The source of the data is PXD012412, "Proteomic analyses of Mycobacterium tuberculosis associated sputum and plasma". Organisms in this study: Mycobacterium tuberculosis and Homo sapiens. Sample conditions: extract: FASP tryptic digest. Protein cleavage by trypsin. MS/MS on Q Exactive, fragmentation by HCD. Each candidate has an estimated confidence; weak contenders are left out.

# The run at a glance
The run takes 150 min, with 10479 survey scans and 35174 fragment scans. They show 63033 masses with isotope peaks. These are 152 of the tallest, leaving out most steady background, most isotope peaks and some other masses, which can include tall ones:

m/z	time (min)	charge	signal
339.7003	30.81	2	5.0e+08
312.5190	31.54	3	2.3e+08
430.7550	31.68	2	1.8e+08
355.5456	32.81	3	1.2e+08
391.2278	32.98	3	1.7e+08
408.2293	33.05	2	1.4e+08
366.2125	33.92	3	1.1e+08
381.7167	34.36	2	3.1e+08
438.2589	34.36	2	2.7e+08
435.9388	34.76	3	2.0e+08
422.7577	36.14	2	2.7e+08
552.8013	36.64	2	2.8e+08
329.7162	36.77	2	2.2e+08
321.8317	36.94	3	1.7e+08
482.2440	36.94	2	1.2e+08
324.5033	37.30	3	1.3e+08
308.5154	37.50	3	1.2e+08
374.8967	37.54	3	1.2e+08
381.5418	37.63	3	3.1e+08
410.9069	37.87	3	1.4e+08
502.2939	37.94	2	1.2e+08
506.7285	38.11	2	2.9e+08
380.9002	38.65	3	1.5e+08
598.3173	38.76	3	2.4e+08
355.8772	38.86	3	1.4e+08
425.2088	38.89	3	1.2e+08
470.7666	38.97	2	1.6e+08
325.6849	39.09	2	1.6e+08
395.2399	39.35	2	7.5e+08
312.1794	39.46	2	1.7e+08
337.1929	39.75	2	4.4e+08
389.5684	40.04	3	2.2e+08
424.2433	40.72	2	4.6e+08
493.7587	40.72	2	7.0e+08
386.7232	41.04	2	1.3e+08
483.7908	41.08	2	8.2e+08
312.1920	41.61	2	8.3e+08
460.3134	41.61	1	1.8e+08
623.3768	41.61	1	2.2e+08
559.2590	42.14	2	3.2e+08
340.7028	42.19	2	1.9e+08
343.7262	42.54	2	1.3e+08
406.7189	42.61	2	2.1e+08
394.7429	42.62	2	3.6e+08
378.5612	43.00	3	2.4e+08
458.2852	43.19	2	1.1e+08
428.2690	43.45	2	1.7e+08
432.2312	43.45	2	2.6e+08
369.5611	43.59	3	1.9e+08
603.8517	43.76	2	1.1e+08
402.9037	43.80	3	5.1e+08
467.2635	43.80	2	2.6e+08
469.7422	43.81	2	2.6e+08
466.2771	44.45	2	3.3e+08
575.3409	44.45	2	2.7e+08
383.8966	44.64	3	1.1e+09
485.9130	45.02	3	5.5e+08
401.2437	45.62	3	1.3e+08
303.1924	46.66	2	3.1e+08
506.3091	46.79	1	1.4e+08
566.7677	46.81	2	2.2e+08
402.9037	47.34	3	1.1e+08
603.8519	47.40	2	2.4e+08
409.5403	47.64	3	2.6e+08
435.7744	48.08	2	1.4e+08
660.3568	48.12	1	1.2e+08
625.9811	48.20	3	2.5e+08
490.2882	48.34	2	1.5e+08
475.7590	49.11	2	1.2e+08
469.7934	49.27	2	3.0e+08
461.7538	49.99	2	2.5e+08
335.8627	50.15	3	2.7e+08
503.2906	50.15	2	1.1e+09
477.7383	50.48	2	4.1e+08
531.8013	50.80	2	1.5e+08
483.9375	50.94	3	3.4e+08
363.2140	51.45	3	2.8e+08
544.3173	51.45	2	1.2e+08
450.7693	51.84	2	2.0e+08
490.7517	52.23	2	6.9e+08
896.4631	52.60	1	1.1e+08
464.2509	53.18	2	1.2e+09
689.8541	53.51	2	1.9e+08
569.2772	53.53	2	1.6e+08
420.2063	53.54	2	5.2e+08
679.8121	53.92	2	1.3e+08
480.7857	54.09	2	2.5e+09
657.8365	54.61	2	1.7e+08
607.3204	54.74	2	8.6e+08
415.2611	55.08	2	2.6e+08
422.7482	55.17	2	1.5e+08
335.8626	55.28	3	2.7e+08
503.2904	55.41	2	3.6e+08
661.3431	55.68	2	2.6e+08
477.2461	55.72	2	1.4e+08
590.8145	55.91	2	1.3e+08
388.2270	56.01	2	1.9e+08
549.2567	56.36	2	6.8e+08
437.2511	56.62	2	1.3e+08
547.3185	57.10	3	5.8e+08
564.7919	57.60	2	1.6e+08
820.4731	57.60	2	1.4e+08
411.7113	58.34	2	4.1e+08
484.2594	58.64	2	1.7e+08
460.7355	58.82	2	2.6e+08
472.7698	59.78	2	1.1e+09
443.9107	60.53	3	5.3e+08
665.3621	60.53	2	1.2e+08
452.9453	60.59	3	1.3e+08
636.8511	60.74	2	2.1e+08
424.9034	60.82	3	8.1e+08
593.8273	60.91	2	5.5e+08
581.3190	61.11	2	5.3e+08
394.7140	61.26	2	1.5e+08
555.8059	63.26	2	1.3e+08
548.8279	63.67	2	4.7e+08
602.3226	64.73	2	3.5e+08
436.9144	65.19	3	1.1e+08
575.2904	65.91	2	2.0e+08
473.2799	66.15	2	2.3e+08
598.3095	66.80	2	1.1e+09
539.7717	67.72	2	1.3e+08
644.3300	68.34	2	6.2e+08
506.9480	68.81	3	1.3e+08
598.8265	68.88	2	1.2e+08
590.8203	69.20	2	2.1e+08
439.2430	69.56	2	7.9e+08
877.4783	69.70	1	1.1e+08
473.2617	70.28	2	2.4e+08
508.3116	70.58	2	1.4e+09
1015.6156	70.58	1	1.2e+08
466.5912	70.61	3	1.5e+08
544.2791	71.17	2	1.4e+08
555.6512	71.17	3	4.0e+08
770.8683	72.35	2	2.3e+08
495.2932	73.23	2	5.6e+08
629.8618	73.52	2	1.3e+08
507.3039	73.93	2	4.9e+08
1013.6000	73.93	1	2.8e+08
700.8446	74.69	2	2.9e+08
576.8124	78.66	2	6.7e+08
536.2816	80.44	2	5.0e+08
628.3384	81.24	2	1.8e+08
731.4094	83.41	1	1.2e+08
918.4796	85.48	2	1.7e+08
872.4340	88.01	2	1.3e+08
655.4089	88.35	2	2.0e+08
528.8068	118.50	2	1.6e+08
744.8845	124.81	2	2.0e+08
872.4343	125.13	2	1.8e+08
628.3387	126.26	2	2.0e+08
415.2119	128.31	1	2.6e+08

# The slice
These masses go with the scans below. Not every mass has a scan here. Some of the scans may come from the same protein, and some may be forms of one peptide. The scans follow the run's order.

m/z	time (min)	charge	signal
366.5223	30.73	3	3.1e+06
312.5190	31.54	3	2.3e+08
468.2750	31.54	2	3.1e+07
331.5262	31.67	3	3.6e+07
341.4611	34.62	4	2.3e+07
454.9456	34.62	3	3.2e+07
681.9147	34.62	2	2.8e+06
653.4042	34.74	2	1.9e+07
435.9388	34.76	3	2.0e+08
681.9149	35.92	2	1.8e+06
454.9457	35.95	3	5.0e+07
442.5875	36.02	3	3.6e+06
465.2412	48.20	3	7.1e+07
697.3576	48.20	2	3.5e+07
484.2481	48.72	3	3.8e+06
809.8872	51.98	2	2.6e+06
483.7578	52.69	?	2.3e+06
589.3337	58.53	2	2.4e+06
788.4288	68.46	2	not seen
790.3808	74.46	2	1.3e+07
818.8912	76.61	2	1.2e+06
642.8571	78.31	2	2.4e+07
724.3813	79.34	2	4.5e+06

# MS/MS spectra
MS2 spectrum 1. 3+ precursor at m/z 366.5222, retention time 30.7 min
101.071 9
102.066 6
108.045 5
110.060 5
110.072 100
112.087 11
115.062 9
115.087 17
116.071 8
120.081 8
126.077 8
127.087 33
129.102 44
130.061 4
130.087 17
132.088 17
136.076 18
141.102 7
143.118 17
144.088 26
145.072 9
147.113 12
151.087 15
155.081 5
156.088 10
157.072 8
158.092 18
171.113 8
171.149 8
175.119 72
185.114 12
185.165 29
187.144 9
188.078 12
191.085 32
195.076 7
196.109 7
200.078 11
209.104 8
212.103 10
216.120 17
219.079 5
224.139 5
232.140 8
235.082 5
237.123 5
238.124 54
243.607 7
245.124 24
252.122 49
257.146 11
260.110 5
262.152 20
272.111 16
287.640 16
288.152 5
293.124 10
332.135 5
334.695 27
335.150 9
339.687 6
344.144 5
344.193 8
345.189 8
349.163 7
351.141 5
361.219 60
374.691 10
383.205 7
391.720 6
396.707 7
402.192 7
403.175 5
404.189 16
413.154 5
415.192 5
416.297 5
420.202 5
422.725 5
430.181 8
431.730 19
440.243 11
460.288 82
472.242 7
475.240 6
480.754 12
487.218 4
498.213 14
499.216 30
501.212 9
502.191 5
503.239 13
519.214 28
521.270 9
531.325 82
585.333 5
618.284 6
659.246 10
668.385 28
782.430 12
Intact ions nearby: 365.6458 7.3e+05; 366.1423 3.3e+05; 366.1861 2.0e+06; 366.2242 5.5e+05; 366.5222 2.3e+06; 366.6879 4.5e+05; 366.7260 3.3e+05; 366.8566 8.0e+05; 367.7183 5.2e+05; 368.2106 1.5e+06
Matches:
1. M(+15.99)APNHAVVSR (99%)
From: Lactotransferrin (LTF, P02788)
Interpreted peaks: 110.07 imm H, 112.09 imm R-NH3, 143.12 internal AV-CO, 155.08 b(2)-CH4SO, 158.09 y(1)-NH3, 171.11 internal AV, 175.12 y(1), 191.09 a(2), 209.10 internal HA, 212.10 internal PN, 219.08 b(2), 245.12 y(2)-NH3, 262.15 y(2), 334.70 y(6)++, 344.19 y(3)-NH3, 345.19 parent-CH4SO+++, 349.16 internal PNH, 361.22 y(3), 383.21 y(7)-NH3++, 391.72 y(7)++, 413.15 b(4)-NH3, 420.20 internal APNH, 431.73 y(8)-NH3++, 440.24 y(8)++, 460.29 y(4), 503.24 b(5)-CH4SO, 531.33 y(5), 668.39 y(6), 782.43 y(7)

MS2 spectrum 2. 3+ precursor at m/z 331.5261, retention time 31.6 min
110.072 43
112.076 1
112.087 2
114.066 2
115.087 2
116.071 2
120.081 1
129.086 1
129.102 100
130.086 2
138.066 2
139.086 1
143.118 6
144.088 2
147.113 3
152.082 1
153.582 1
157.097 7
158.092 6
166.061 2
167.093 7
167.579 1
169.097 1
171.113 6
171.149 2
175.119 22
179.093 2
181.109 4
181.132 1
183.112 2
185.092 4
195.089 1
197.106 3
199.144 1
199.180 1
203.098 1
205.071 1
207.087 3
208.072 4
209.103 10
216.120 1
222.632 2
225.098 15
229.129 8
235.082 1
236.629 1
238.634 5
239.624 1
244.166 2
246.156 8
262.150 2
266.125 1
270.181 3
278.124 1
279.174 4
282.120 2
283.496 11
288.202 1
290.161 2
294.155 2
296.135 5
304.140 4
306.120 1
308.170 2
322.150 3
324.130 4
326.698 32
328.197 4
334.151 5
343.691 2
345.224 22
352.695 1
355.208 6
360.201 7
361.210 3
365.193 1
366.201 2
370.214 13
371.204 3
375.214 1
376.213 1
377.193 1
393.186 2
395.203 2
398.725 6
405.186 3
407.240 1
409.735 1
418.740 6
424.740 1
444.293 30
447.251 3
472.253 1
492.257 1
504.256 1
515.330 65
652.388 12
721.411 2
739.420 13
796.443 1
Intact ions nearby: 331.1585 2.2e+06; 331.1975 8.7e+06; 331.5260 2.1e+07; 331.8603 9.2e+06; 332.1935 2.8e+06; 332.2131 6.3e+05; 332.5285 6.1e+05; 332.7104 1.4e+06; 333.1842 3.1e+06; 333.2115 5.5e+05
Matches:
1. (+57.02)-VPSHAVVAR (85%)
From: Lactotransferrin (LTF, P02788)
Interpreted peaks: 110.07 imm H, 112.09 imm R-NH3, 129.10 a(1), 143.12 internal AV-CO, 157.10 b(1), 158.09 y(1)-NH3, 171.11 internal AV, 171.15 internal VV-CO, 175.12 y(1), 181.11 internal HA-CO, 185.09 internal PS, 199.14 internal VV, 207.09 internal SH-H2O, 209.10 internal HA, 225.10 internal SH, 229.13 y(2)-NH3, 239.62 b(4)++, 246.16 y(2), 270.18 internal AVV, 278.12 internal SHA-H2O, 296.14 internal SHA, 304.14 internal PSH-H2O, 308.17 internal HAV, 322.15 internal PSH, 326.70 y(6)++, 328.20 y(3)-NH3, 345.22 y(3), 361.21 y(7)-H2O++, 370.21 y(7)++, 393.19 internal PSHA, 395.20 internal SHAV, 407.24 internal HAVV, 418.74 y(8)++, 444.29 y(4), 492.26 internal PSHAV, 515.33 y(5), 652.39 y(6), 721.41 y(7)-H2O, 739.42 y(7)

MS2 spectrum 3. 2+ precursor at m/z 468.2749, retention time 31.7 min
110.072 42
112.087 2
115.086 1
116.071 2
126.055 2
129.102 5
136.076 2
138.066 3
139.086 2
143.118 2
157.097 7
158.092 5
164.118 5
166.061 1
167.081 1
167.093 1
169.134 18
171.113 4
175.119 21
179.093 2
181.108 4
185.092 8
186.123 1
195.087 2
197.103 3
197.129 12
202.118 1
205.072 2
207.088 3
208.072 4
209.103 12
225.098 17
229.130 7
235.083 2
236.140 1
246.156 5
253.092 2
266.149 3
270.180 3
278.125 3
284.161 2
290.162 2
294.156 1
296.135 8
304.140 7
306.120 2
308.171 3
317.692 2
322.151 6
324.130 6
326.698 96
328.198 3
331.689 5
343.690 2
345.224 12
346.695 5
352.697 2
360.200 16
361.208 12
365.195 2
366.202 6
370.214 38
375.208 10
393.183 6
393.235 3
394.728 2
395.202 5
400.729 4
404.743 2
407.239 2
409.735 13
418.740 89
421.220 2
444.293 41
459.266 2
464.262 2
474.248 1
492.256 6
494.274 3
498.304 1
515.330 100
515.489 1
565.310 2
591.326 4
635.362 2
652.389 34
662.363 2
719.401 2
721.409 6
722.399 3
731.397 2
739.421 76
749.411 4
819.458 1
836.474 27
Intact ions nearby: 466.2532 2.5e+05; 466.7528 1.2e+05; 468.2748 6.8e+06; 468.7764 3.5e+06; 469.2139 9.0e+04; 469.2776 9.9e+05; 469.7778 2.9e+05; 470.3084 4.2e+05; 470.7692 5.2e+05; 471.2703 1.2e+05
Against scan 2, this peptide measures about 57.02 Da lighter. The peaks in common include that scan's y(3), y(4), y(5), y(6), y(6)++, y(7), y(7)++ and y(8)++.
Matches:
1. VPSHAVVAR (99%)
From: Lactotransferrin (LTF, P02788)
Interpreted peaks: 110.07 imm H, 112.09 imm R-NH3, 143.12 internal AV-CO, 157.10 internal PS-CO, 158.09 y(1)-NH3, 167.08 internal PS-H2O, 169.13 a(2), 171.11 internal AV, 175.12 y(1), 181.11 internal HA-CO, 185.09 internal PS, 197.10 internal SH-CO, 197.13 b(2), 207.09 internal SH-H2O, 209.10 internal HA, 225.10 internal SH, 229.13 y(2)-NH3, 246.16 y(2), 266.15 b(3)-H2O, 270.18 internal AVV, 278.13 internal SHA-H2O, 284.16 b(3), 296.14 internal SHA, 304.14 internal PSH-H2O, 308.17 internal HAV, 322.15 internal PSH, 326.70 y(6)++, 328.20 y(3)-NH3, 345.22 y(3), 361.21 y(7)-H2O++, 370.21 y(7)++, 395.20 internal SHAV, 407.24 internal HAVV, 409.74 y(8)-H2O++, 418.74 y(8)++, 421.22 b(4), 444.29 y(4), 459.27 parent-H2O++, 464.26 a(5), 474.25 b(5)-H2O, 492.26 b(5), 498.30 y(5)-NH3, 515.33 y(5), 591.33 b(6), 635.36 y(6)-NH3, 652.39 y(6), 721.41 y(7)-H2O, 722.40 y(7)-NH3, 739.42 y(7), 836.47 y(8)

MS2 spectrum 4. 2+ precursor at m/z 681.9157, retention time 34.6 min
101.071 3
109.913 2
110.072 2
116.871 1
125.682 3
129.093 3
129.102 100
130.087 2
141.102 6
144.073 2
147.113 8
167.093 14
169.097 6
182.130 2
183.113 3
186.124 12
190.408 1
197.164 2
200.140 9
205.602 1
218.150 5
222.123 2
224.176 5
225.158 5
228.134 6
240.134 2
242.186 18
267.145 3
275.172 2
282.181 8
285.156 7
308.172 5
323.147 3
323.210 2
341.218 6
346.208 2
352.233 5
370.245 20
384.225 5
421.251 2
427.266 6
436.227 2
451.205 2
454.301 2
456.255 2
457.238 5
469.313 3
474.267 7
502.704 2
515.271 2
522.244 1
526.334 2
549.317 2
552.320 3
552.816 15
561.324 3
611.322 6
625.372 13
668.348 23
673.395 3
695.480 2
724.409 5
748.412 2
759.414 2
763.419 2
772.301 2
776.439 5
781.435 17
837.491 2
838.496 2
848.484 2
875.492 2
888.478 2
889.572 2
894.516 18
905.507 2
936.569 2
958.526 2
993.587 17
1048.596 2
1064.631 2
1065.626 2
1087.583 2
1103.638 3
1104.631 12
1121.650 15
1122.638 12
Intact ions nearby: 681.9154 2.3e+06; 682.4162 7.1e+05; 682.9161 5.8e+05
Matches:
1. LKQVLLH(+57.02)QQAK (90%)
From: Lactotransferrin (LTF, P02788)
Interpreted peaks: 101.07 imm Q, 110.07 imm H, 129.10 y(1)-H2O, 130.09 y(1)-NH3, 147.11 y(1), 200.14 y(2)-H2O, 218.15 y(2), 224.18 b(2)-H2O, 225.16 b(2)-NH3, 228.13 internal QV, 242.19 b(2), 308.17 internal LH(+57.02), 323.15 internal H(+57.02)Q, 341.22 internal QVL, 346.21 y(3), 352.23 b(3)-H2O, 370.25 b(3), 436.23 internal LH(+57.02)Q, 451.21 internal H(+57.02)QQ, 454.30 internal QVLL, 456.26 y(4)-H2O, 457.24 y(4)-NH3, 469.31 b(4), 474.27 y(4), 522.24 internal H(+57.02)QQA, 549.32 internal LLH(+57.02)Q, 552.82 y(9)-NH3++, 561.32 y(9)++, 625.37 y(10)++, 668.35 y(5), 673.40 parent-NH3++, 695.48 b(6), 781.44 y(6), 894.52 y(7), 993.59 y(8), 1121.65 y(9)

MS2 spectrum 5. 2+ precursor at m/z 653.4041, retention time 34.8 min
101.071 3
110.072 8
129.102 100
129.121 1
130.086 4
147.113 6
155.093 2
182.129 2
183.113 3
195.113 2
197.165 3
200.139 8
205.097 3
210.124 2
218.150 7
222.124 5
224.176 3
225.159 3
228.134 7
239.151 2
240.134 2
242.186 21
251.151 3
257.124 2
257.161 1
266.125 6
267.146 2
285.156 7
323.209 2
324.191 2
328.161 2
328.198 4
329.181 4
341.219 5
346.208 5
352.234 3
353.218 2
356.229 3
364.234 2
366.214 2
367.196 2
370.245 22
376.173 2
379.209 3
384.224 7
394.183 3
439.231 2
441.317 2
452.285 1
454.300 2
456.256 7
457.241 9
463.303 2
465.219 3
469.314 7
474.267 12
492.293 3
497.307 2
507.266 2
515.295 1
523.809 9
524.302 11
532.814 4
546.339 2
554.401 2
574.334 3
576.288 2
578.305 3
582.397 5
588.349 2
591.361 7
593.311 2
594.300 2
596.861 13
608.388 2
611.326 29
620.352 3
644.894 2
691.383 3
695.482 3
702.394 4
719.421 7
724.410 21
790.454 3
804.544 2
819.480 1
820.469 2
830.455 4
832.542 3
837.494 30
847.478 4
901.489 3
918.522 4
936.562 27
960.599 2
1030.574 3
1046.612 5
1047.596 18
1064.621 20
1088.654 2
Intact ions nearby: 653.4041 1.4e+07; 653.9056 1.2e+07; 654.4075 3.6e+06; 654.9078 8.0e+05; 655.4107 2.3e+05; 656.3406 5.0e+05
Against scan 4, the neutral mass is about 57.02 Da lighter. The peaks in common include scan 4's b(2), b(3), b(4), b(6), y(1), y(2), y(3) and y(4). Moved by the same mass: that scan's y(5) to 611.33, y(6) to 724.41, y(7) to 837.49, y(8) to 936.56, y(9) to 1064.62.
Matches:
1. LKQVLLHQQAK (99%)
From: Lactotransferrin (LTF, P02788)
Interpreted peaks: 101.07 imm Q, 110.07 imm H, 129.10 y(1)-H2O, 130.09 y(1)-NH3, 147.11 y(1), 200.14 y(2)-H2O, 218.15 y(2), 224.18 b(2)-H2O, 225.16 b(2)-NH3, 228.13 internal QV, 242.19 b(2), 251.15 internal LH, 257.12 internal QQ, 257.16 internal KQ, 266.13 internal HQ, 328.16 internal QQA, 328.20 y(3)-H2O, 329.18 y(3)-NH3, 341.22 internal QVL, 346.21 y(3), 352.23 b(3)-H2O, 353.22 b(3)-NH3, 356.23 internal KQV, 364.23 internal LLH, 370.25 b(3), 379.21 internal LHQ, 394.18 internal HQQ, 441.32 a(4), 452.29 b(4)-NH3, 454.30 internal QVLL, 456.26 y(4)-H2O, 457.24 y(4)-NH3, 463.30 internal VLLH, 465.22 internal HQQA, 469.31 b(4), 474.27 y(4), 492.29 internal LLHQ, 507.27 internal LHQQ, 524.30 y(9)-NH3++, 532.81 y(9)++, 554.40 a(5), 582.40 b(5), 588.35 y(10)-NH3++, 594.30 y(5)-NH3, 596.86 y(10)++, 611.33 y(5), 644.89 parent-NH3++, 695.48 b(6), 724.41 y(6), 804.54 a(7), 820.47 y(7)-NH3, 832.54 b(7), 837.49 y(7), 936.56 y(8), 960.60 b(8), 1047.60 y(9)-NH3, 1064.62 y(9), 1088.65 b(9)

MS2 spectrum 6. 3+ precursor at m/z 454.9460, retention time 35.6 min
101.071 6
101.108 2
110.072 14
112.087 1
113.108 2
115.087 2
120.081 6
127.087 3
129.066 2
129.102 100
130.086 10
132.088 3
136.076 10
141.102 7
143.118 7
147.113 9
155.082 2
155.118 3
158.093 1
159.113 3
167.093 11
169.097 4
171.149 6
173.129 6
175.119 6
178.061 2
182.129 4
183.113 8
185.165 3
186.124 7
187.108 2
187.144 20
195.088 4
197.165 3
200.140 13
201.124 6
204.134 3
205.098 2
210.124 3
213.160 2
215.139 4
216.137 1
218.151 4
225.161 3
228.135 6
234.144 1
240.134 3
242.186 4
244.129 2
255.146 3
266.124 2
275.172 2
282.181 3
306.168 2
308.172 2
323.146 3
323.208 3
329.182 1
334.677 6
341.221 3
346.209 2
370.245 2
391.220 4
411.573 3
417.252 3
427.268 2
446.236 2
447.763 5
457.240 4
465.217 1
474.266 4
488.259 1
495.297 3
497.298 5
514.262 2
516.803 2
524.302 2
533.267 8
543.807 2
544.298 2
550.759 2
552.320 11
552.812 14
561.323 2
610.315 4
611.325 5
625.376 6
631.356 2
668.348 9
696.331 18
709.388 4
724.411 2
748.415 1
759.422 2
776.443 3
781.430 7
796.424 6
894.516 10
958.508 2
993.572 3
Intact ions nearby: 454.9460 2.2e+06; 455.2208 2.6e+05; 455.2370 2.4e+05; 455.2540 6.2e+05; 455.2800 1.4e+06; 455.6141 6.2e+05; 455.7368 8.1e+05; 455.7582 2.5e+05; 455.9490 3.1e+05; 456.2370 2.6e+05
Same neutral mass as scan 4, at another charge. The peaks in common include that scan's y(3), y(4), y(5), y(6), y(7), y(8), y(9)++ and y(10)++.
Matches:
1. LKQVLLH(+57.02)QQAK (75%)
From: Lactotransferrin (LTF, P02788), if the peptide is right
Interpreted peaks: 101.07 imm Q, 101.11 imm K, 110.07 imm H, 129.10 y(1)-H2O, 130.09 y(1)-NH3, 147.11 y(1), 200.14 y(2)-H2O, 201.12 y(2)-NH3, 218.15 y(2), 225.16 b(2)-NH3, 242.19 b(2), 329.18 y(3)-NH3, 334.68 y(5)++, 341.22 internal QVL, 346.21 y(3), 370.25 b(3), 391.22 y(6)++, 417.25 y(10)+++, 447.76 y(7)++, 457.24 y(4)-NH3, 474.27 y(4), 497.30 y(8)++, 552.81 y(9)-NH3++, 561.32 y(9)++, 625.38 y(10)++, 668.35 y(5), 781.43 y(6), 894.52 y(7), 993.57 y(8)

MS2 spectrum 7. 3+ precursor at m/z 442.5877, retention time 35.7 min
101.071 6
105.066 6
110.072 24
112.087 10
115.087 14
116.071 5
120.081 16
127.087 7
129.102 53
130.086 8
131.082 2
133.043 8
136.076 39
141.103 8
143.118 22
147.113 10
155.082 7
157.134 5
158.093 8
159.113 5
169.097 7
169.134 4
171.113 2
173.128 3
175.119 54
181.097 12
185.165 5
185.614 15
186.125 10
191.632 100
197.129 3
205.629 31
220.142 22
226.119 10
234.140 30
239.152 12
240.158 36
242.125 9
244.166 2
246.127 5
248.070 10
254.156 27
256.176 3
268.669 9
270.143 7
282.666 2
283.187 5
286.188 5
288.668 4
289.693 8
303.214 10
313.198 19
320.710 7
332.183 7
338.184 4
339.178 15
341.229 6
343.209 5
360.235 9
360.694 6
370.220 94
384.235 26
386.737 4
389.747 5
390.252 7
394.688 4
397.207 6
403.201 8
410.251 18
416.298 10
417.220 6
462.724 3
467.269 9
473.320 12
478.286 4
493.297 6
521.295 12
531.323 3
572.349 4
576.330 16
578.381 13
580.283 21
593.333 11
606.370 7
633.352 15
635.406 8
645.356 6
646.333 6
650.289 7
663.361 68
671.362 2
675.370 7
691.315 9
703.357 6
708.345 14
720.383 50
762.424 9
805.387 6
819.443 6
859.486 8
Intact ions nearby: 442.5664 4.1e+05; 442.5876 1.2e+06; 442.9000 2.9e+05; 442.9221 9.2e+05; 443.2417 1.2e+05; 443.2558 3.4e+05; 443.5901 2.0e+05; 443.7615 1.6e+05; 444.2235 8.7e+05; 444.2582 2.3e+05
Matches:
1. (+57.02)-VRGPPVSC(+57.02)IKR (50%)
2. VRGPPVSC(+57.02)IK(+57.02)R (10%)
The doubt is over which residue is modified.
From: Lactotransferrin (LTF, P02788), if the peptide is right
Interpreted peaks, assuming the first: 112.09 imm R-NH3, 129.10 a(1), 133.04 imm C(cam), 158.09 y(1)-NH3, 175.12 y(1), 185.61 b(3)++, 234.14 b(4)++, 282.67 b(5)++, 286.19 y(2)-NH3, 288.67 y(4)++, 303.21 y(2), 313.20 b(2), 332.18 y(5)++, 370.22 b(3), 416.30 y(3), 467.27 b(4), 576.33 y(4), 645.36 y(5)-H2O, 646.33 y(5)-NH3, 663.36 y(5), 762.42 y(6), 859.49 y(7)

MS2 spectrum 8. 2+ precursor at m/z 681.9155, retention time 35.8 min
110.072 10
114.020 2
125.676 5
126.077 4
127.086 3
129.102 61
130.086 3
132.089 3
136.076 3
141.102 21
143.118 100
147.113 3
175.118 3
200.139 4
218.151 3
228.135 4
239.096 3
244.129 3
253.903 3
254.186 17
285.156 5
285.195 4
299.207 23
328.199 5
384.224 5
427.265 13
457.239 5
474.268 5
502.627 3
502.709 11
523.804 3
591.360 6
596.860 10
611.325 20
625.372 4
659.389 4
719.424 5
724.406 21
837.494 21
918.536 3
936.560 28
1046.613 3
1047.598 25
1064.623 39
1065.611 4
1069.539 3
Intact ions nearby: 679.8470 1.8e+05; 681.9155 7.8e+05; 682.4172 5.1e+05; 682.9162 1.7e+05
The same precursor as scan 4. A modification may sit on another residue here, which would move the fragments between the two sites. Recurring here: scan 4's y(1), y(2) and y(4).
Matches:
1. (+57.02)-LKQVLLHQQAK (55%)
2. LK(+57.02)QVLLHQQAK (20%)
The doubt is over which residue is modified.
From: Lactotransferrin (LTF, P02788), if the peptide is right
Interpreted peaks, assuming the first: 110.07 imm H, 129.10 y(1)-H2O, 130.09 y(1)-NH3, 143.12 a(1), 147.11 y(1), 200.14 y(2)-H2O, 218.15 y(2), 228.14 internal QV, 299.21 b(2), 328.20 y(3)-H2O, 427.27 b(3), 457.24 y(4)-NH3, 474.27 y(4), 596.86 y(10)++, 611.33 y(5), 724.41 y(6), 837.49 y(7), 936.56 y(8), 1047.60 y(9)-NH3, 1064.62 y(9)

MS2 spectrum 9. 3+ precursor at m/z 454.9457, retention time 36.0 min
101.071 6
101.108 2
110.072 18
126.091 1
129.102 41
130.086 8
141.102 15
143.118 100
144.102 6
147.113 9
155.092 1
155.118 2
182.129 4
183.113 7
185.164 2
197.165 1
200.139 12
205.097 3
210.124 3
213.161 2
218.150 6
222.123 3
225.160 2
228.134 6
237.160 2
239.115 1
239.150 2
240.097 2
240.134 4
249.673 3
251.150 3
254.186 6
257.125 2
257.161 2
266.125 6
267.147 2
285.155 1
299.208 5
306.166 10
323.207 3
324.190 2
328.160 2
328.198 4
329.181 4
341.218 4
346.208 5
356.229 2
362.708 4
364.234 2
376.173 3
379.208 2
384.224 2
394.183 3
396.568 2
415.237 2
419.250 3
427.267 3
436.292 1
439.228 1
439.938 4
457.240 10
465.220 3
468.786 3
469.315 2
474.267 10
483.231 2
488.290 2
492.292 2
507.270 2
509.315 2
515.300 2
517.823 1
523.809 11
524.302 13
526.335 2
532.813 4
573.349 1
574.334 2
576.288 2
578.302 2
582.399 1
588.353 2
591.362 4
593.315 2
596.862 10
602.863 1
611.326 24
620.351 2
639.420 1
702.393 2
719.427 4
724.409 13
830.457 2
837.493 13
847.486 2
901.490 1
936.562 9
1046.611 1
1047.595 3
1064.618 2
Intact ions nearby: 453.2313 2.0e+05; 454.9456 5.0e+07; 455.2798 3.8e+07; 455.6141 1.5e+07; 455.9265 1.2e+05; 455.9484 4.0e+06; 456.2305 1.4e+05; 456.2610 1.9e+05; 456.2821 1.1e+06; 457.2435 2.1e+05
Same neutral mass as scan 4, in a different charge state. A modification may sit on another residue here, which would move the fragments between the two sites. Recurring here: scan 4's y(1), y(2), y(3) and y(4).
Matches:
1. (+57.02)-LKQVLLHQQAK (85%)
From: Lactotransferrin (LTF, P02788)
Interpreted peaks: 101.07 imm Q, 101.11 imm K, 110.07 imm H, 129.10 y(1)-H2O, 130.09 y(1)-NH3, 141.10 b(2)-H2O++, 143.12 a(1), 147.11 y(1), 185.16 internal VL-CO, 200.14 y(2)-H2O, 213.16 internal VL, 218.15 y(2), 228.13 internal QV, 251.15 internal LH, 257.13 internal QQ, 257.16 internal KQ, 266.13 internal HQ, 299.21 b(2), 306.17 y(5)++, 328.16 internal QQA, 328.20 y(3)-H2O, 329.18 y(3)-NH3, 341.22 internal QVL, 346.21 y(3), 356.23 internal KQV, 362.71 y(6)++, 364.23 internal LLH, 379.21 internal LHQ, 394.18 internal HQQ, 419.25 y(7)++, 427.27 b(3), 457.24 y(4)-NH3, 465.22 internal HQQA, 468.79 y(8)++, 469.32 internal KQVL, 474.27 y(4), 492.29 internal LLHQ, 507.27 internal LHQQ, 509.32 b(8)++, 524.30 y(9)-NH3++, 526.34 b(4), 532.81 y(9)++, 573.35 b(9)++, 588.35 y(10)-NH3++, 596.86 y(10)++, 611.33 y(5), 639.42 b(5), 724.41 y(6), 837.49 y(7), 936.56 y(8), 1047.60 y(9)-NH3, 1064.62 y(9)

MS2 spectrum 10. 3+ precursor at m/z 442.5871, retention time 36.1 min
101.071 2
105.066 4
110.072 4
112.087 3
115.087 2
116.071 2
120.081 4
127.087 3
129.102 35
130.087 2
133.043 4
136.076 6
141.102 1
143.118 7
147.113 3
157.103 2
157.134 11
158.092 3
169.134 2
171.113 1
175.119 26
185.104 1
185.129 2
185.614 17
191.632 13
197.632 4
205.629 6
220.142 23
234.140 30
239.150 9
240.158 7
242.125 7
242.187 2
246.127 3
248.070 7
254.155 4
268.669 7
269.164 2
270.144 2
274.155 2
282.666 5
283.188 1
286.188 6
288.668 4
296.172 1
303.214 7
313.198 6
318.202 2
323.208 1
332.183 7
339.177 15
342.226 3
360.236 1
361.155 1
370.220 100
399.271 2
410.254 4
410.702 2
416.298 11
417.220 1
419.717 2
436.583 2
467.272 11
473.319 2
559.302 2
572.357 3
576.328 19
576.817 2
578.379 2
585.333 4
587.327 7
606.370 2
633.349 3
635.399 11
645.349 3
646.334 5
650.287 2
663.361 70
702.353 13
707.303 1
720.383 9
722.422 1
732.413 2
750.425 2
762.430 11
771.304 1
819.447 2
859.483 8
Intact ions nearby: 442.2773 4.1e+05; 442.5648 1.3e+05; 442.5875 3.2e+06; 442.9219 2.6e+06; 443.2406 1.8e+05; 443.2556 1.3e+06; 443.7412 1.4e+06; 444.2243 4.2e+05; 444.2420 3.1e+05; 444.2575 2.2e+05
Matches:
1. (+57.02)-VRGPPVSC(+57.02)IKR (90%)
From: Lactotransferrin (LTF, P02788)
Interpreted peaks: 112.09 imm R-NH3, 129.10 a(1), 133.04 imm C(cam), 157.10 b(2)++, 158.09 y(1)-NH3, 175.12 y(1), 185.61 b(3)++, 234.14 b(4)++, 242.19 internal IK, 248.07 internal SC(+57.02), 274.16 b(5)-NH3++, 282.67 b(5)++, 286.19 y(2)-NH3, 288.67 y(4)++, 296.17 b(2)-NH3, 303.21 y(2), 313.20 b(2), 332.18 y(5)++, 342.23 a(3), 361.16 internal SC(+57.02)I, 370.22 b(3), 399.27 y(3)-NH3, 416.30 y(3), 436.58 parent-H2O+++, 467.27 b(4), 559.30 y(4)-NH3, 576.33 y(4), 576.82 y(10)-NH3++, 585.33 y(10)++, 645.35 y(5)-H2O, 646.33 y(5)-NH3, 663.36 y(5), 732.41 b(7)-H2O, 750.43 b(7), 762.43 y(6), 859.48 y(7)

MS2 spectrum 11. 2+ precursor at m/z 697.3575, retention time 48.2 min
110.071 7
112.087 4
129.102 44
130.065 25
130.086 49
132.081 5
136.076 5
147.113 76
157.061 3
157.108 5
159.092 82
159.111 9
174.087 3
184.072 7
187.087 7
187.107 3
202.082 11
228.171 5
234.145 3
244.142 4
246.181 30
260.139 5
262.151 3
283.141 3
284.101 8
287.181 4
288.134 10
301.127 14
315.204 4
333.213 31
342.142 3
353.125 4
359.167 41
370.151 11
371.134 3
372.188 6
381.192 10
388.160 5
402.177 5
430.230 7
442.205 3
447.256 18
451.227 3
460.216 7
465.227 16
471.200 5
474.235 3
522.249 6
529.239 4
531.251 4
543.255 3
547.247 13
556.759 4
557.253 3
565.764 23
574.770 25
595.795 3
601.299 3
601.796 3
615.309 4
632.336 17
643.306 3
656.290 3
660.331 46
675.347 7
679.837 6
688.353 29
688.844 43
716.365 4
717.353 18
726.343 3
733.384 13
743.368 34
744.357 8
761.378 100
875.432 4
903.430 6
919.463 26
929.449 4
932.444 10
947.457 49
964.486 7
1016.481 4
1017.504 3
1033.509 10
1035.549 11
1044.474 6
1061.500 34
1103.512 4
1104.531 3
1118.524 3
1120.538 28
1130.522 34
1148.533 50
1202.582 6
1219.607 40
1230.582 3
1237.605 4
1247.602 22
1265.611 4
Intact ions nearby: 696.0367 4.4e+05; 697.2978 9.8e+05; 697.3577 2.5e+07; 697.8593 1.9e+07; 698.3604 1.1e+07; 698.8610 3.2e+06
Matches:
1. RSDTSLTWNSVK (99%)
From: Lactotransferrin (LTF, P02788)
Interpreted peaks: 112.09 imm R-NH3, 129.10 y(1)-H2O, 130.09 y(1)-NH3, 147.11 y(1), 159.09 imm W, 159.11 internal SV-CO, 174.09 internal NS-CO, 184.07 internal NS-H2O, 187.11 internal SV, 202.08 internal NS, 228.17 y(2)-H2O, 244.14 b(2), 246.18 y(2), 260.14 internal TW-CO, 288.13 internal TW, 301.13 internal WN, 315.20 y(3)-H2O, 333.21 y(3), 342.14 b(3)-NH3, 359.17 b(3), 370.15 internal WNS-H2O, 372.19 b(7)-H2O++, 381.19 b(7)++, 388.16 internal WNS, 402.18 internal TWN, 430.23 y(4)-NH3, 442.21 b(4)-H2O, 447.26 y(4), 460.22 b(4), 465.23 b(8)-H2O++, 474.24 b(8)++, 522.25 b(9)-H2O++, 529.24 b(5)-H2O, 531.25 b(9)++, 547.25 b(5), 565.76 b(10)-H2O++, 574.77 b(10)++, 632.34 a(6), 643.31 b(6)-NH3, 660.33 b(6), 688.35 parent-H2O++, 688.84 parent-NH3++, 716.37 y(6)-H2O, 717.35 y(6)-NH3, 733.38 a(7), 743.37 b(7)-H2O, 744.36 b(7)-NH3, 761.38 b(7), 919.46 a(8), 929.45 b(8)-H2O, 947.46 b(8), 1033.51 a(9), 1035.55 y(9), 1044.47 b(9)-NH3, 1061.50 b(9), 1120.54 a(10), 1130.52 b(10)-H2O, 1148.53 b(10), 1219.61 a(11), 1230.58 b(11)-NH3, 1237.61 y(11), 1247.60 b(11)

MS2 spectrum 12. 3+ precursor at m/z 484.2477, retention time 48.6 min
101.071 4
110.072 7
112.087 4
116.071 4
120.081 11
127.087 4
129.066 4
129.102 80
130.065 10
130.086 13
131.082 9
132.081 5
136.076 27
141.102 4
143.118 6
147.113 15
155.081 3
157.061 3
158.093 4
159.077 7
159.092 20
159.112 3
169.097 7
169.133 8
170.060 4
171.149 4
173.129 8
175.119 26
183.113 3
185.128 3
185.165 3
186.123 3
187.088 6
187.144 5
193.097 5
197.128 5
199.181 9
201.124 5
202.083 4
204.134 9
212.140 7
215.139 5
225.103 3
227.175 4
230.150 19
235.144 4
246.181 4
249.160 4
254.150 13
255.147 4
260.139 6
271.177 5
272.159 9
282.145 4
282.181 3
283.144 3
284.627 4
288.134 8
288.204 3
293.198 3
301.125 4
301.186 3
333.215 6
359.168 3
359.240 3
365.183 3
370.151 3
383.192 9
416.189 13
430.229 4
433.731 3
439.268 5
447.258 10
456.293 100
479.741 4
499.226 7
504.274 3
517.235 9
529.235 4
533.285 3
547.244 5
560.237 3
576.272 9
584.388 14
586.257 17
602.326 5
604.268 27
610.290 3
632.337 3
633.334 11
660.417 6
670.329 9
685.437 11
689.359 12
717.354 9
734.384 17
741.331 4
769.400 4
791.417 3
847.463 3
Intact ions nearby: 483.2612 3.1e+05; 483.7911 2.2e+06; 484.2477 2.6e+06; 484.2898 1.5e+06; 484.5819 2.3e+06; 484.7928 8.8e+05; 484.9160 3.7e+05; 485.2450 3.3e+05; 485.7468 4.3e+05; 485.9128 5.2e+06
Against scan 11, this peptide measures about 57.02 Da heavier. The peaks in common include scan 11's y(1), y(2), y(3) and y(4). Shifted by that mass: that scan's b(3) to 416.19, b(4) to 517.24, b(5) to 604.27, b(6) to 717.35.
Matches:
1. (+57.02)-RSDTSLTWNSVK (60%)
2. RSD(+57.02)TSLTWNSVK (15%)
The doubt is over which residue is modified.
From: Lactotransferrin (LTF, P02788), if the peptide is right
Interpreted peaks, assuming the first: 112.09 imm R-NH3, 129.10 y(1)-H2O, 130.09 y(1)-NH3, 147.11 y(1), 159.09 imm W, 246.18 y(2), 333.22 y(3), 416.19 b(3), 430.23 y(4)-NH3, 447.26 y(4), 499.23 b(4)-H2O, 517.24 b(4), 576.27 a(5), 586.26 b(5)-H2O, 604.27 b(5), 633.33 y(5), 689.36 a(6), 717.35 b(6), 734.38 y(6), 847.46 y(7)

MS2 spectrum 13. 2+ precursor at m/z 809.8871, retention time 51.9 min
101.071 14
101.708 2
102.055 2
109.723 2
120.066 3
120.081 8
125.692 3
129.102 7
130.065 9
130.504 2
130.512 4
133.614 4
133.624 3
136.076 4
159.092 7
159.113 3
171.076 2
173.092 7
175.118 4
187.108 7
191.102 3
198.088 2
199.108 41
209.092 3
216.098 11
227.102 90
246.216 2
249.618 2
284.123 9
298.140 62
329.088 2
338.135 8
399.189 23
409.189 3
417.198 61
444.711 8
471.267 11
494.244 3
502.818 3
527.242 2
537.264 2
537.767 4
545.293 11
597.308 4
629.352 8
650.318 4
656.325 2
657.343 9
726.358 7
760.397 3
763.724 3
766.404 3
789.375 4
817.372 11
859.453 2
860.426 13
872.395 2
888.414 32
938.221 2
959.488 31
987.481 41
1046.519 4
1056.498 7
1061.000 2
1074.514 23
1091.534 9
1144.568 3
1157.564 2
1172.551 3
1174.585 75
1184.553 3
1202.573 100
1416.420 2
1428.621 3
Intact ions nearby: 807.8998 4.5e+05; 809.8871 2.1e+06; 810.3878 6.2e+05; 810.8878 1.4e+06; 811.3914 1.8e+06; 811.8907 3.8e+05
Matches:
1. RSVQWC(+57.02)AVSQPEAT (99%)
From: Lactotransferrin (LTF, P02788)
Interpreted peaks: 101.07 imm Q, 102.06 y(1)-H2O, 120.07 y(1), 159.09 imm W, 159.11 internal SV-CO, 173.09 y(2)-H2O, 187.11 internal SV, 191.10 y(2), 198.09 internal SQ-H2O, 199.11 internal PE-CO, 209.09 internal PE-H2O, 216.10 internal SQ, 227.10 internal PE, 298.14 internal PEA, 399.19 y(4)-H2O, 417.20 y(4), 444.71 b(7)++, 471.27 b(4), 494.24 b(8)++, 527.24 y(5)-H2O, 537.77 b(9)++, 629.35 a(5), 650.32 b(11)++, 657.34 b(5), 817.37 b(6), 888.41 b(7), 959.49 a(8), 987.48 b(8), 1046.52 a(9), 1056.50 b(9)-H2O, 1074.51 b(9), 1174.59 a(10), 1184.55 b(10)-H2O, 1202.57 b(10)

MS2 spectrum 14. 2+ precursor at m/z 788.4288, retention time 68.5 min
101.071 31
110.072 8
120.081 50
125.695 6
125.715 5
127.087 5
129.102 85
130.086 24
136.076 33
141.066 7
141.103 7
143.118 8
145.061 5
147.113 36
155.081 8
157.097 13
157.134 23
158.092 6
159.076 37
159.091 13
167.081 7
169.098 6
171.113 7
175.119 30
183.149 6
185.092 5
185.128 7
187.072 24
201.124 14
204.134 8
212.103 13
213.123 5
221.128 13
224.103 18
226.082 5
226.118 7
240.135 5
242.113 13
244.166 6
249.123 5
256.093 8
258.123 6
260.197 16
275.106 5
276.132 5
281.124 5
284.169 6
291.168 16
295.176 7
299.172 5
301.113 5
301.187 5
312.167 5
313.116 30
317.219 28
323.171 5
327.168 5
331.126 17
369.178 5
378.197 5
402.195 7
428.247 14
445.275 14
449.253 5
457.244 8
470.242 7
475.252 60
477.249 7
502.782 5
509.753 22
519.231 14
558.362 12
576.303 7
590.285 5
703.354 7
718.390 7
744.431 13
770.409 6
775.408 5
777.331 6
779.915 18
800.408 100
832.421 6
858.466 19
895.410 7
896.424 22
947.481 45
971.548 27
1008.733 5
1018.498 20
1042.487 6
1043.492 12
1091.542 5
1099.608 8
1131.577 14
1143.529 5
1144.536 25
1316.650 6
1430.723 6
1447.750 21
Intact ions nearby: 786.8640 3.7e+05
Matches:
1. KGGSFQLNE(+57.02)LQGLK (90%)
From: Lactotransferrin (LTF, P02788)
Interpreted peaks: 101.07 imm Q, 120.08 imm F, 129.10 y(1)-H2O, 130.09 y(1)-NH3, 147.11 y(1), 169.10 b(2)-NH3, 226.12 b(3)-NH3, 260.20 y(2), 299.17 internal LQG, 312.17 b(4)-H2O, 317.22 y(3), 428.25 y(4)-NH3, 445.28 y(4), 449.25 a(5), 477.25 b(5), 509.75 b(9)++, 558.36 y(5), 718.39 b(7), 744.43 y(6), 779.92 parent-NH3++, 832.42 b(8), 858.47 y(7), 971.55 y(8), 1018.50 b(9), 1099.61 y(9), 1131.58 b(10), 1316.65 b(12), 1430.72 y(13)-NH3, 1447.75 y(13)

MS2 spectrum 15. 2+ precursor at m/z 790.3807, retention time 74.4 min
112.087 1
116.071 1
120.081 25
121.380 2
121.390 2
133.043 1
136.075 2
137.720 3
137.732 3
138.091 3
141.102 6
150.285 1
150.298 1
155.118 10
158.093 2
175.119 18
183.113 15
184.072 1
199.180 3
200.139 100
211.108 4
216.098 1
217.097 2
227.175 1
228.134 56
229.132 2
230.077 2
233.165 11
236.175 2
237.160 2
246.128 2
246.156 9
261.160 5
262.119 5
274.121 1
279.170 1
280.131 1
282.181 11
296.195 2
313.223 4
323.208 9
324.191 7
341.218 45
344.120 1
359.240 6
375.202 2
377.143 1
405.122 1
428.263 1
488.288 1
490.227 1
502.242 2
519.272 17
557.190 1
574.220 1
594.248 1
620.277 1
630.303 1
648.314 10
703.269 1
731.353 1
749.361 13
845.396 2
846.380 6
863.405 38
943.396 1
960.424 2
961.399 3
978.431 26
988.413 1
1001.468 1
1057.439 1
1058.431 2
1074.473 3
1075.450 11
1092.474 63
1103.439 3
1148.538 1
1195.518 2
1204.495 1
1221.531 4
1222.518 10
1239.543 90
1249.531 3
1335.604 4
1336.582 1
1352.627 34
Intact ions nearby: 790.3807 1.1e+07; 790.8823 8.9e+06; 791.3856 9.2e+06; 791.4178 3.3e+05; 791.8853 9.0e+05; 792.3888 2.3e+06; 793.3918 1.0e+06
Matches:
1. NLLFNDNTEC(+57.02)LAR (99%)
From: Lactotransferrin (LTF, P02788)
Interpreted peaks: 112.09 imm R-NH3, 120.08 imm F, 133.04 imm C(cam), 158.09 y(1)-NH3, 175.12 y(1), 199.18 internal LL-CO, 200.14 a(2), 211.11 b(2)-NH3, 216.10 internal NT, 227.18 internal LL, 228.13 b(2), 229.13 y(2)-NH3, 230.08 internal ND, 233.17 internal LF-CO, 246.13 internal C(+57.02)L-CO, 246.16 y(2), 261.16 internal LF, 262.12 internal FN, 274.12 internal C(+57.02)L, 313.22 a(3), 323.21 b(3)-H2O, 324.19 b(3)-NH3, 341.22 b(3), 344.12 internal NDN, 359.24 y(3), 375.20 internal LFN, 377.14 internal FND, 488.29 b(4), 490.23 internal LFND, 502.24 y(4)-NH3, 519.27 y(4), 620.28 y(10)++, 630.30 y(5)-H2O, 648.31 y(5), 731.35 y(6)-H2O, 749.36 y(6), 845.40 y(7)-H2O, 846.38 y(7)-NH3, 863.41 y(7), 960.42 y(8)-H2O, 961.40 y(8)-NH3, 978.43 y(8), 1074.47 y(9)-H2O, 1075.45 y(9)-NH3, 1092.47 y(9), 1204.50 b(10)-NH3, 1221.53 b(10), 1222.52 y(10)-NH3, 1239.54 y(10), 1335.60 y(11)-NH3, 1352.63 y(11)

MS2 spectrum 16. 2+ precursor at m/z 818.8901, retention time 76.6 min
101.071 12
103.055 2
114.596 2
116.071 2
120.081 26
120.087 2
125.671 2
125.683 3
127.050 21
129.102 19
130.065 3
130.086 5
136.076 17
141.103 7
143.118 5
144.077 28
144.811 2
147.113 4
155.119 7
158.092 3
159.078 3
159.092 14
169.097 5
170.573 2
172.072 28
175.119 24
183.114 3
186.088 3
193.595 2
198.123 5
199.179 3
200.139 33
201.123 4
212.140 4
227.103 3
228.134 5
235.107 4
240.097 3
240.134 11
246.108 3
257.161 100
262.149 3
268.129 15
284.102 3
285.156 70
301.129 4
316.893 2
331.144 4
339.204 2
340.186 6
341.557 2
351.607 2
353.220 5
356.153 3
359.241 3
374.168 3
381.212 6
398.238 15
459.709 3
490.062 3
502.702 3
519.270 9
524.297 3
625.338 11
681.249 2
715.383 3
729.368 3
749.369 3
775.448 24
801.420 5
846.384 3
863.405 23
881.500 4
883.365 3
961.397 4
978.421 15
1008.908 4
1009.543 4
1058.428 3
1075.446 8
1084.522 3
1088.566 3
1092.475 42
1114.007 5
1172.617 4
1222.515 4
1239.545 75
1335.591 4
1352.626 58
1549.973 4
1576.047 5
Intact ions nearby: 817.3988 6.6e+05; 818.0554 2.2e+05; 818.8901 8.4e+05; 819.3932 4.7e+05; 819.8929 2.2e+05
Relative to scan 15, the neutral mass is about 57.02 Da heavier. The peaks in common include scan 15's y(1), y(3), y(4), y(6), y(7), y(9), y(10) and y(11). Shifted by that mass: scan 15's b(2) to 285.16, b(3) to 398.24.
Matches:
1. (+57.02)-NLLFNDNTEC(+57.02)LAR (80%)
From: Lactotransferrin (LTF, P02788), if the peptide is right
Interpreted peaks: 120.08 imm F, 144.08 a(1), 158.09 y(1)-NH3, 172.07 b(1), 175.12 y(1), 257.16 a(2), 268.13 b(2)-NH3, 285.16 b(2), 359.24 y(3), 381.21 b(3)-NH3, 398.24 b(3), 519.27 y(4), 749.37 y(6), 846.38 y(7)-NH3, 863.41 y(7), 961.40 y(8)-NH3, 1075.45 y(9)-NH3, 1092.48 y(9), 1222.52 y(10)-NH3, 1239.55 y(10), 1335.59 y(11)-NH3, 1352.63 y(11)

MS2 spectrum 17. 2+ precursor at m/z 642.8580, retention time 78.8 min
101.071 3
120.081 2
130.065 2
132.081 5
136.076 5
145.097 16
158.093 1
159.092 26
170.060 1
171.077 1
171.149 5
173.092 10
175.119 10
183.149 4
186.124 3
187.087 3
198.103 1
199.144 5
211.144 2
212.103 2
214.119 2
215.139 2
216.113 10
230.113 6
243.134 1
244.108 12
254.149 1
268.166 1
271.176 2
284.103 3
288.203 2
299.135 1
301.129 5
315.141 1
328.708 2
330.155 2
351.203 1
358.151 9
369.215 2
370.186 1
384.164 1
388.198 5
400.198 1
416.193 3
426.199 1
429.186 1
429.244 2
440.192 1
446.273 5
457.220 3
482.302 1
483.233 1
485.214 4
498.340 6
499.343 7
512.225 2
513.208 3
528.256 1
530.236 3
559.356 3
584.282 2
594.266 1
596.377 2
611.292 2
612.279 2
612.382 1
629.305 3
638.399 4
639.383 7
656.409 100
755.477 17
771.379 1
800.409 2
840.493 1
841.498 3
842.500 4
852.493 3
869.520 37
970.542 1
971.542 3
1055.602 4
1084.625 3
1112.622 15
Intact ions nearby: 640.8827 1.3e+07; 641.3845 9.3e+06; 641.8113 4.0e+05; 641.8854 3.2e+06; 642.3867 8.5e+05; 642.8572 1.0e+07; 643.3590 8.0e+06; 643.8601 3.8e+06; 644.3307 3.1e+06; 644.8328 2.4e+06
Matches:
1. TAGWNVPIGTLR (99%)
From: Lactotransferrin (LTF, P02788)
Interpreted peaks: 145.10 a(2), 158.09 y(1)-NH3, 159.09 imm W, 173.09 b(2), 175.12 y(1), 183.15 internal PI-CO, 186.12 internal NV-CO, 211.14 internal PI, 212.10 b(3)-H2O, 214.12 internal NV, 215.14 internal TL, 216.11 internal GW-CO, 230.11 b(3), 244.11 internal GW, 268.17 internal PIG, 271.18 y(2)-NH3, 288.20 y(2), 301.13 internal WN, 328.71 y(6)++, 358.15 internal GWN, 369.22 internal PIGT, 388.20 a(4), 400.20 internal WNV, 416.19 b(4), 429.19 internal AGWN, 429.24 y(4)-NH3, 446.27 y(4), 457.22 internal GWNV, 512.23 b(5)-H2O, 513.21 b(5)-NH3, 530.24 b(5), 559.36 y(5), 611.29 b(6)-H2O, 612.28 b(6)-NH3, 629.31 b(6), 638.40 y(6)-H2O, 639.38 y(6)-NH3, 656.41 y(6), 755.48 y(7), 852.49 y(8)-NH3, 869.52 y(8), 1055.60 y(9), 1112.62 y(10)

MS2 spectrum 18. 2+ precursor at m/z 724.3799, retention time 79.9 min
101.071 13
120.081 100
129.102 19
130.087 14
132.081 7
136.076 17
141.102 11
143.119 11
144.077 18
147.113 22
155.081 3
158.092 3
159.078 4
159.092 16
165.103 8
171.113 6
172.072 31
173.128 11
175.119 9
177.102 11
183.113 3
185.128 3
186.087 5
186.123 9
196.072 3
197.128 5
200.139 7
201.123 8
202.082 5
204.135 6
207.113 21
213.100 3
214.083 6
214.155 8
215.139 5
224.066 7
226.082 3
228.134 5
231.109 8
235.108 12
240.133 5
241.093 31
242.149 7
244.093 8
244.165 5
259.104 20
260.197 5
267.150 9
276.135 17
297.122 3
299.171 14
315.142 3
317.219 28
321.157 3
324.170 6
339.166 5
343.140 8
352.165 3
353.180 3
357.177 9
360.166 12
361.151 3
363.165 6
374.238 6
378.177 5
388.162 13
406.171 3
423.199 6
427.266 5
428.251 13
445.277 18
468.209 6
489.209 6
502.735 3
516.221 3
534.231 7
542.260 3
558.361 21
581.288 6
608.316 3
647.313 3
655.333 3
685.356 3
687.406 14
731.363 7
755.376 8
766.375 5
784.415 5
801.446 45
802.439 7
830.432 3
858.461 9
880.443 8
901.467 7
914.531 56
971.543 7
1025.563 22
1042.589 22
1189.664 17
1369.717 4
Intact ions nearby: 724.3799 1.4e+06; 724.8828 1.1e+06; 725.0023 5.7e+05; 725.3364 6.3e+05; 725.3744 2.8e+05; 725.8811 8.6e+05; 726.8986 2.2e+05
Compared with scan 14, this peptide measures about 128.10 Da lighter. Shared peaks include scan 14's y(1), y(2), y(3), y(4) and y(5).
Matches:
1. (+57.02)-GGSFQLNELQGLK (70%)
From: Lactotransferrin (LTF, P02788), if the peptide is right
Interpreted peaks: 101.07 imm Q, 120.08 imm F, 129.10 y(1)-H2O, 130.09 y(1)-NH3, 143.12 internal GL-CO, 144.08 a(2), 147.11 y(1), 158.09 internal QG-CO, 171.11 internal GL, 172.07 b(2), 186.09 internal QG, 200.14 internal LN-CO, 207.11 internal SF-CO, 214.16 internal QL-CO, 226.08 internal NE-H2O, 228.13 internal LN, 231.11 a(3), 235.11 internal SF, 241.09 b(3)-H2O, 242.15 internal QL, 244.09 internal NE, 259.10 b(3), 260.20 y(2), 276.14 internal FQ, 299.17 internal LQG, 317.22 y(3), 339.17 internal LNE-H2O, 357.18 internal LNE, 363.17 internal SFQ, 378.18 a(4), 388.16 b(4)-H2O, 406.17 b(4), 427.27 y(4)-H2O, 428.25 y(4)-NH3, 445.28 y(4), 516.22 b(5)-H2O, 534.23 b(5), 558.36 y(5), 647.31 b(6), 687.41 y(6), 784.42 y(7)-NH3, 801.45 y(7), 914.53 y(8), 1025.56 y(9)-NH3, 1042.59 y(9), 1189.66 y(10)

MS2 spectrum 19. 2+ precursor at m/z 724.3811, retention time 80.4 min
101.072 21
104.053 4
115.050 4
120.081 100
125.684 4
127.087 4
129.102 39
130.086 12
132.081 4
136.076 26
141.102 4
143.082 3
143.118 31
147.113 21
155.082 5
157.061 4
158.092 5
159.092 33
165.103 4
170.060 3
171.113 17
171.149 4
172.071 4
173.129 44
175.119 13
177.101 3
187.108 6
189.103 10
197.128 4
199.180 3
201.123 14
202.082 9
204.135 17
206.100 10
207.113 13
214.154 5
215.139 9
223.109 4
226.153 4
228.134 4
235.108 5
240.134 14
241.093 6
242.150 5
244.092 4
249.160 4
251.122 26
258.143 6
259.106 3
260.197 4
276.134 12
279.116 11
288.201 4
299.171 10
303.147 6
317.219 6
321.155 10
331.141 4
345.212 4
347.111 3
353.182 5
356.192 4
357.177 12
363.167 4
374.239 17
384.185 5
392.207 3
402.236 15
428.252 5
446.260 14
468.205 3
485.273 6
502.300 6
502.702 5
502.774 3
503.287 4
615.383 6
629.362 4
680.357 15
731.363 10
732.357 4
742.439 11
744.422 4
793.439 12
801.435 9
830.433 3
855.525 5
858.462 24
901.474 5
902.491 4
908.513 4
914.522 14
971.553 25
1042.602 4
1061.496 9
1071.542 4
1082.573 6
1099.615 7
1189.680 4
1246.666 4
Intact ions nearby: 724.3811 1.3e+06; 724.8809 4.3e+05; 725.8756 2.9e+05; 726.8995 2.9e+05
Matches: no reliable match

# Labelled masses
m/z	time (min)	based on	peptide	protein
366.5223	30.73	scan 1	M(+15.99)APNHAVVSR	LTF
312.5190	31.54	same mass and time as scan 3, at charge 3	VPSHAVVAR	LTF
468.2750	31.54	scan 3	VPSHAVVAR	LTF
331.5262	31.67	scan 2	(+57.02)-VPSHAVVAR	LTF
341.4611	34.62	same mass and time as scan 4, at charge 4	LKQVLLH(+57.02)QQAK	LTF
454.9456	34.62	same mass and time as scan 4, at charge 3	LKQVLLH(+57.02)QQAK	LTF
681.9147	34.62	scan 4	LKQVLLH(+57.02)QQAK	LTF
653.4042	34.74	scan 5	LKQVLLHQQAK	LTF
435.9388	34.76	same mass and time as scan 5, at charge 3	LKQVLLHQQAK	LTF
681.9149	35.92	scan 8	(+57.02)-LKQVLLHQQAK (uncertain)	LTF, if the peptide is right
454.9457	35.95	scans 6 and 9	(+57.02)-LKQVLLHQQAK	LTF
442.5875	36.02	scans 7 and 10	(+57.02)-VRGPPVSC(+57.02)IKR	LTF
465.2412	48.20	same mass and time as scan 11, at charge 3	RSDTSLTWNSVK	LTF
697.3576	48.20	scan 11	RSDTSLTWNSVK	LTF
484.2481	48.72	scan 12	(+57.02)-RSDTSLTWNSVK (uncertain)	LTF, if the peptide is right
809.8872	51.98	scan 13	RSVQWC(+57.02)AVSQPEAT	LTF
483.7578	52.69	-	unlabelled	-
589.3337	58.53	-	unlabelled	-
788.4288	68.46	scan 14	KGGSFQLNE(+57.02)LQGLK	LTF
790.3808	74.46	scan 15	NLLFNDNTEC(+57.02)LAR	LTF
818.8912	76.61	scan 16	(+57.02)-NLLFNDNTEC(+57.02)LAR (uncertain)	LTF, if the peptide is right
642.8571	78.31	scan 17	TAGWNVPIGTLR	LTF
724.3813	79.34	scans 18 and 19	(+57.02)-GGSFQLNELQGLK (uncertain)	LTF, if the peptide is right

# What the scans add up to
- Scans 1, 2, 3, 4, 5, 9, 10, 11, 13, 14, 15 and 17: 9 peptides of Lactotransferrin (LTF, P02788). These scans cover residues 23-36, 48-58, 119-132, 141-152, 269-277, 462-473, 612-621, 628-638 and 659-671 of its 710 residues. Scans 6, 7, 8, 12, 16 and 18 may belong here too.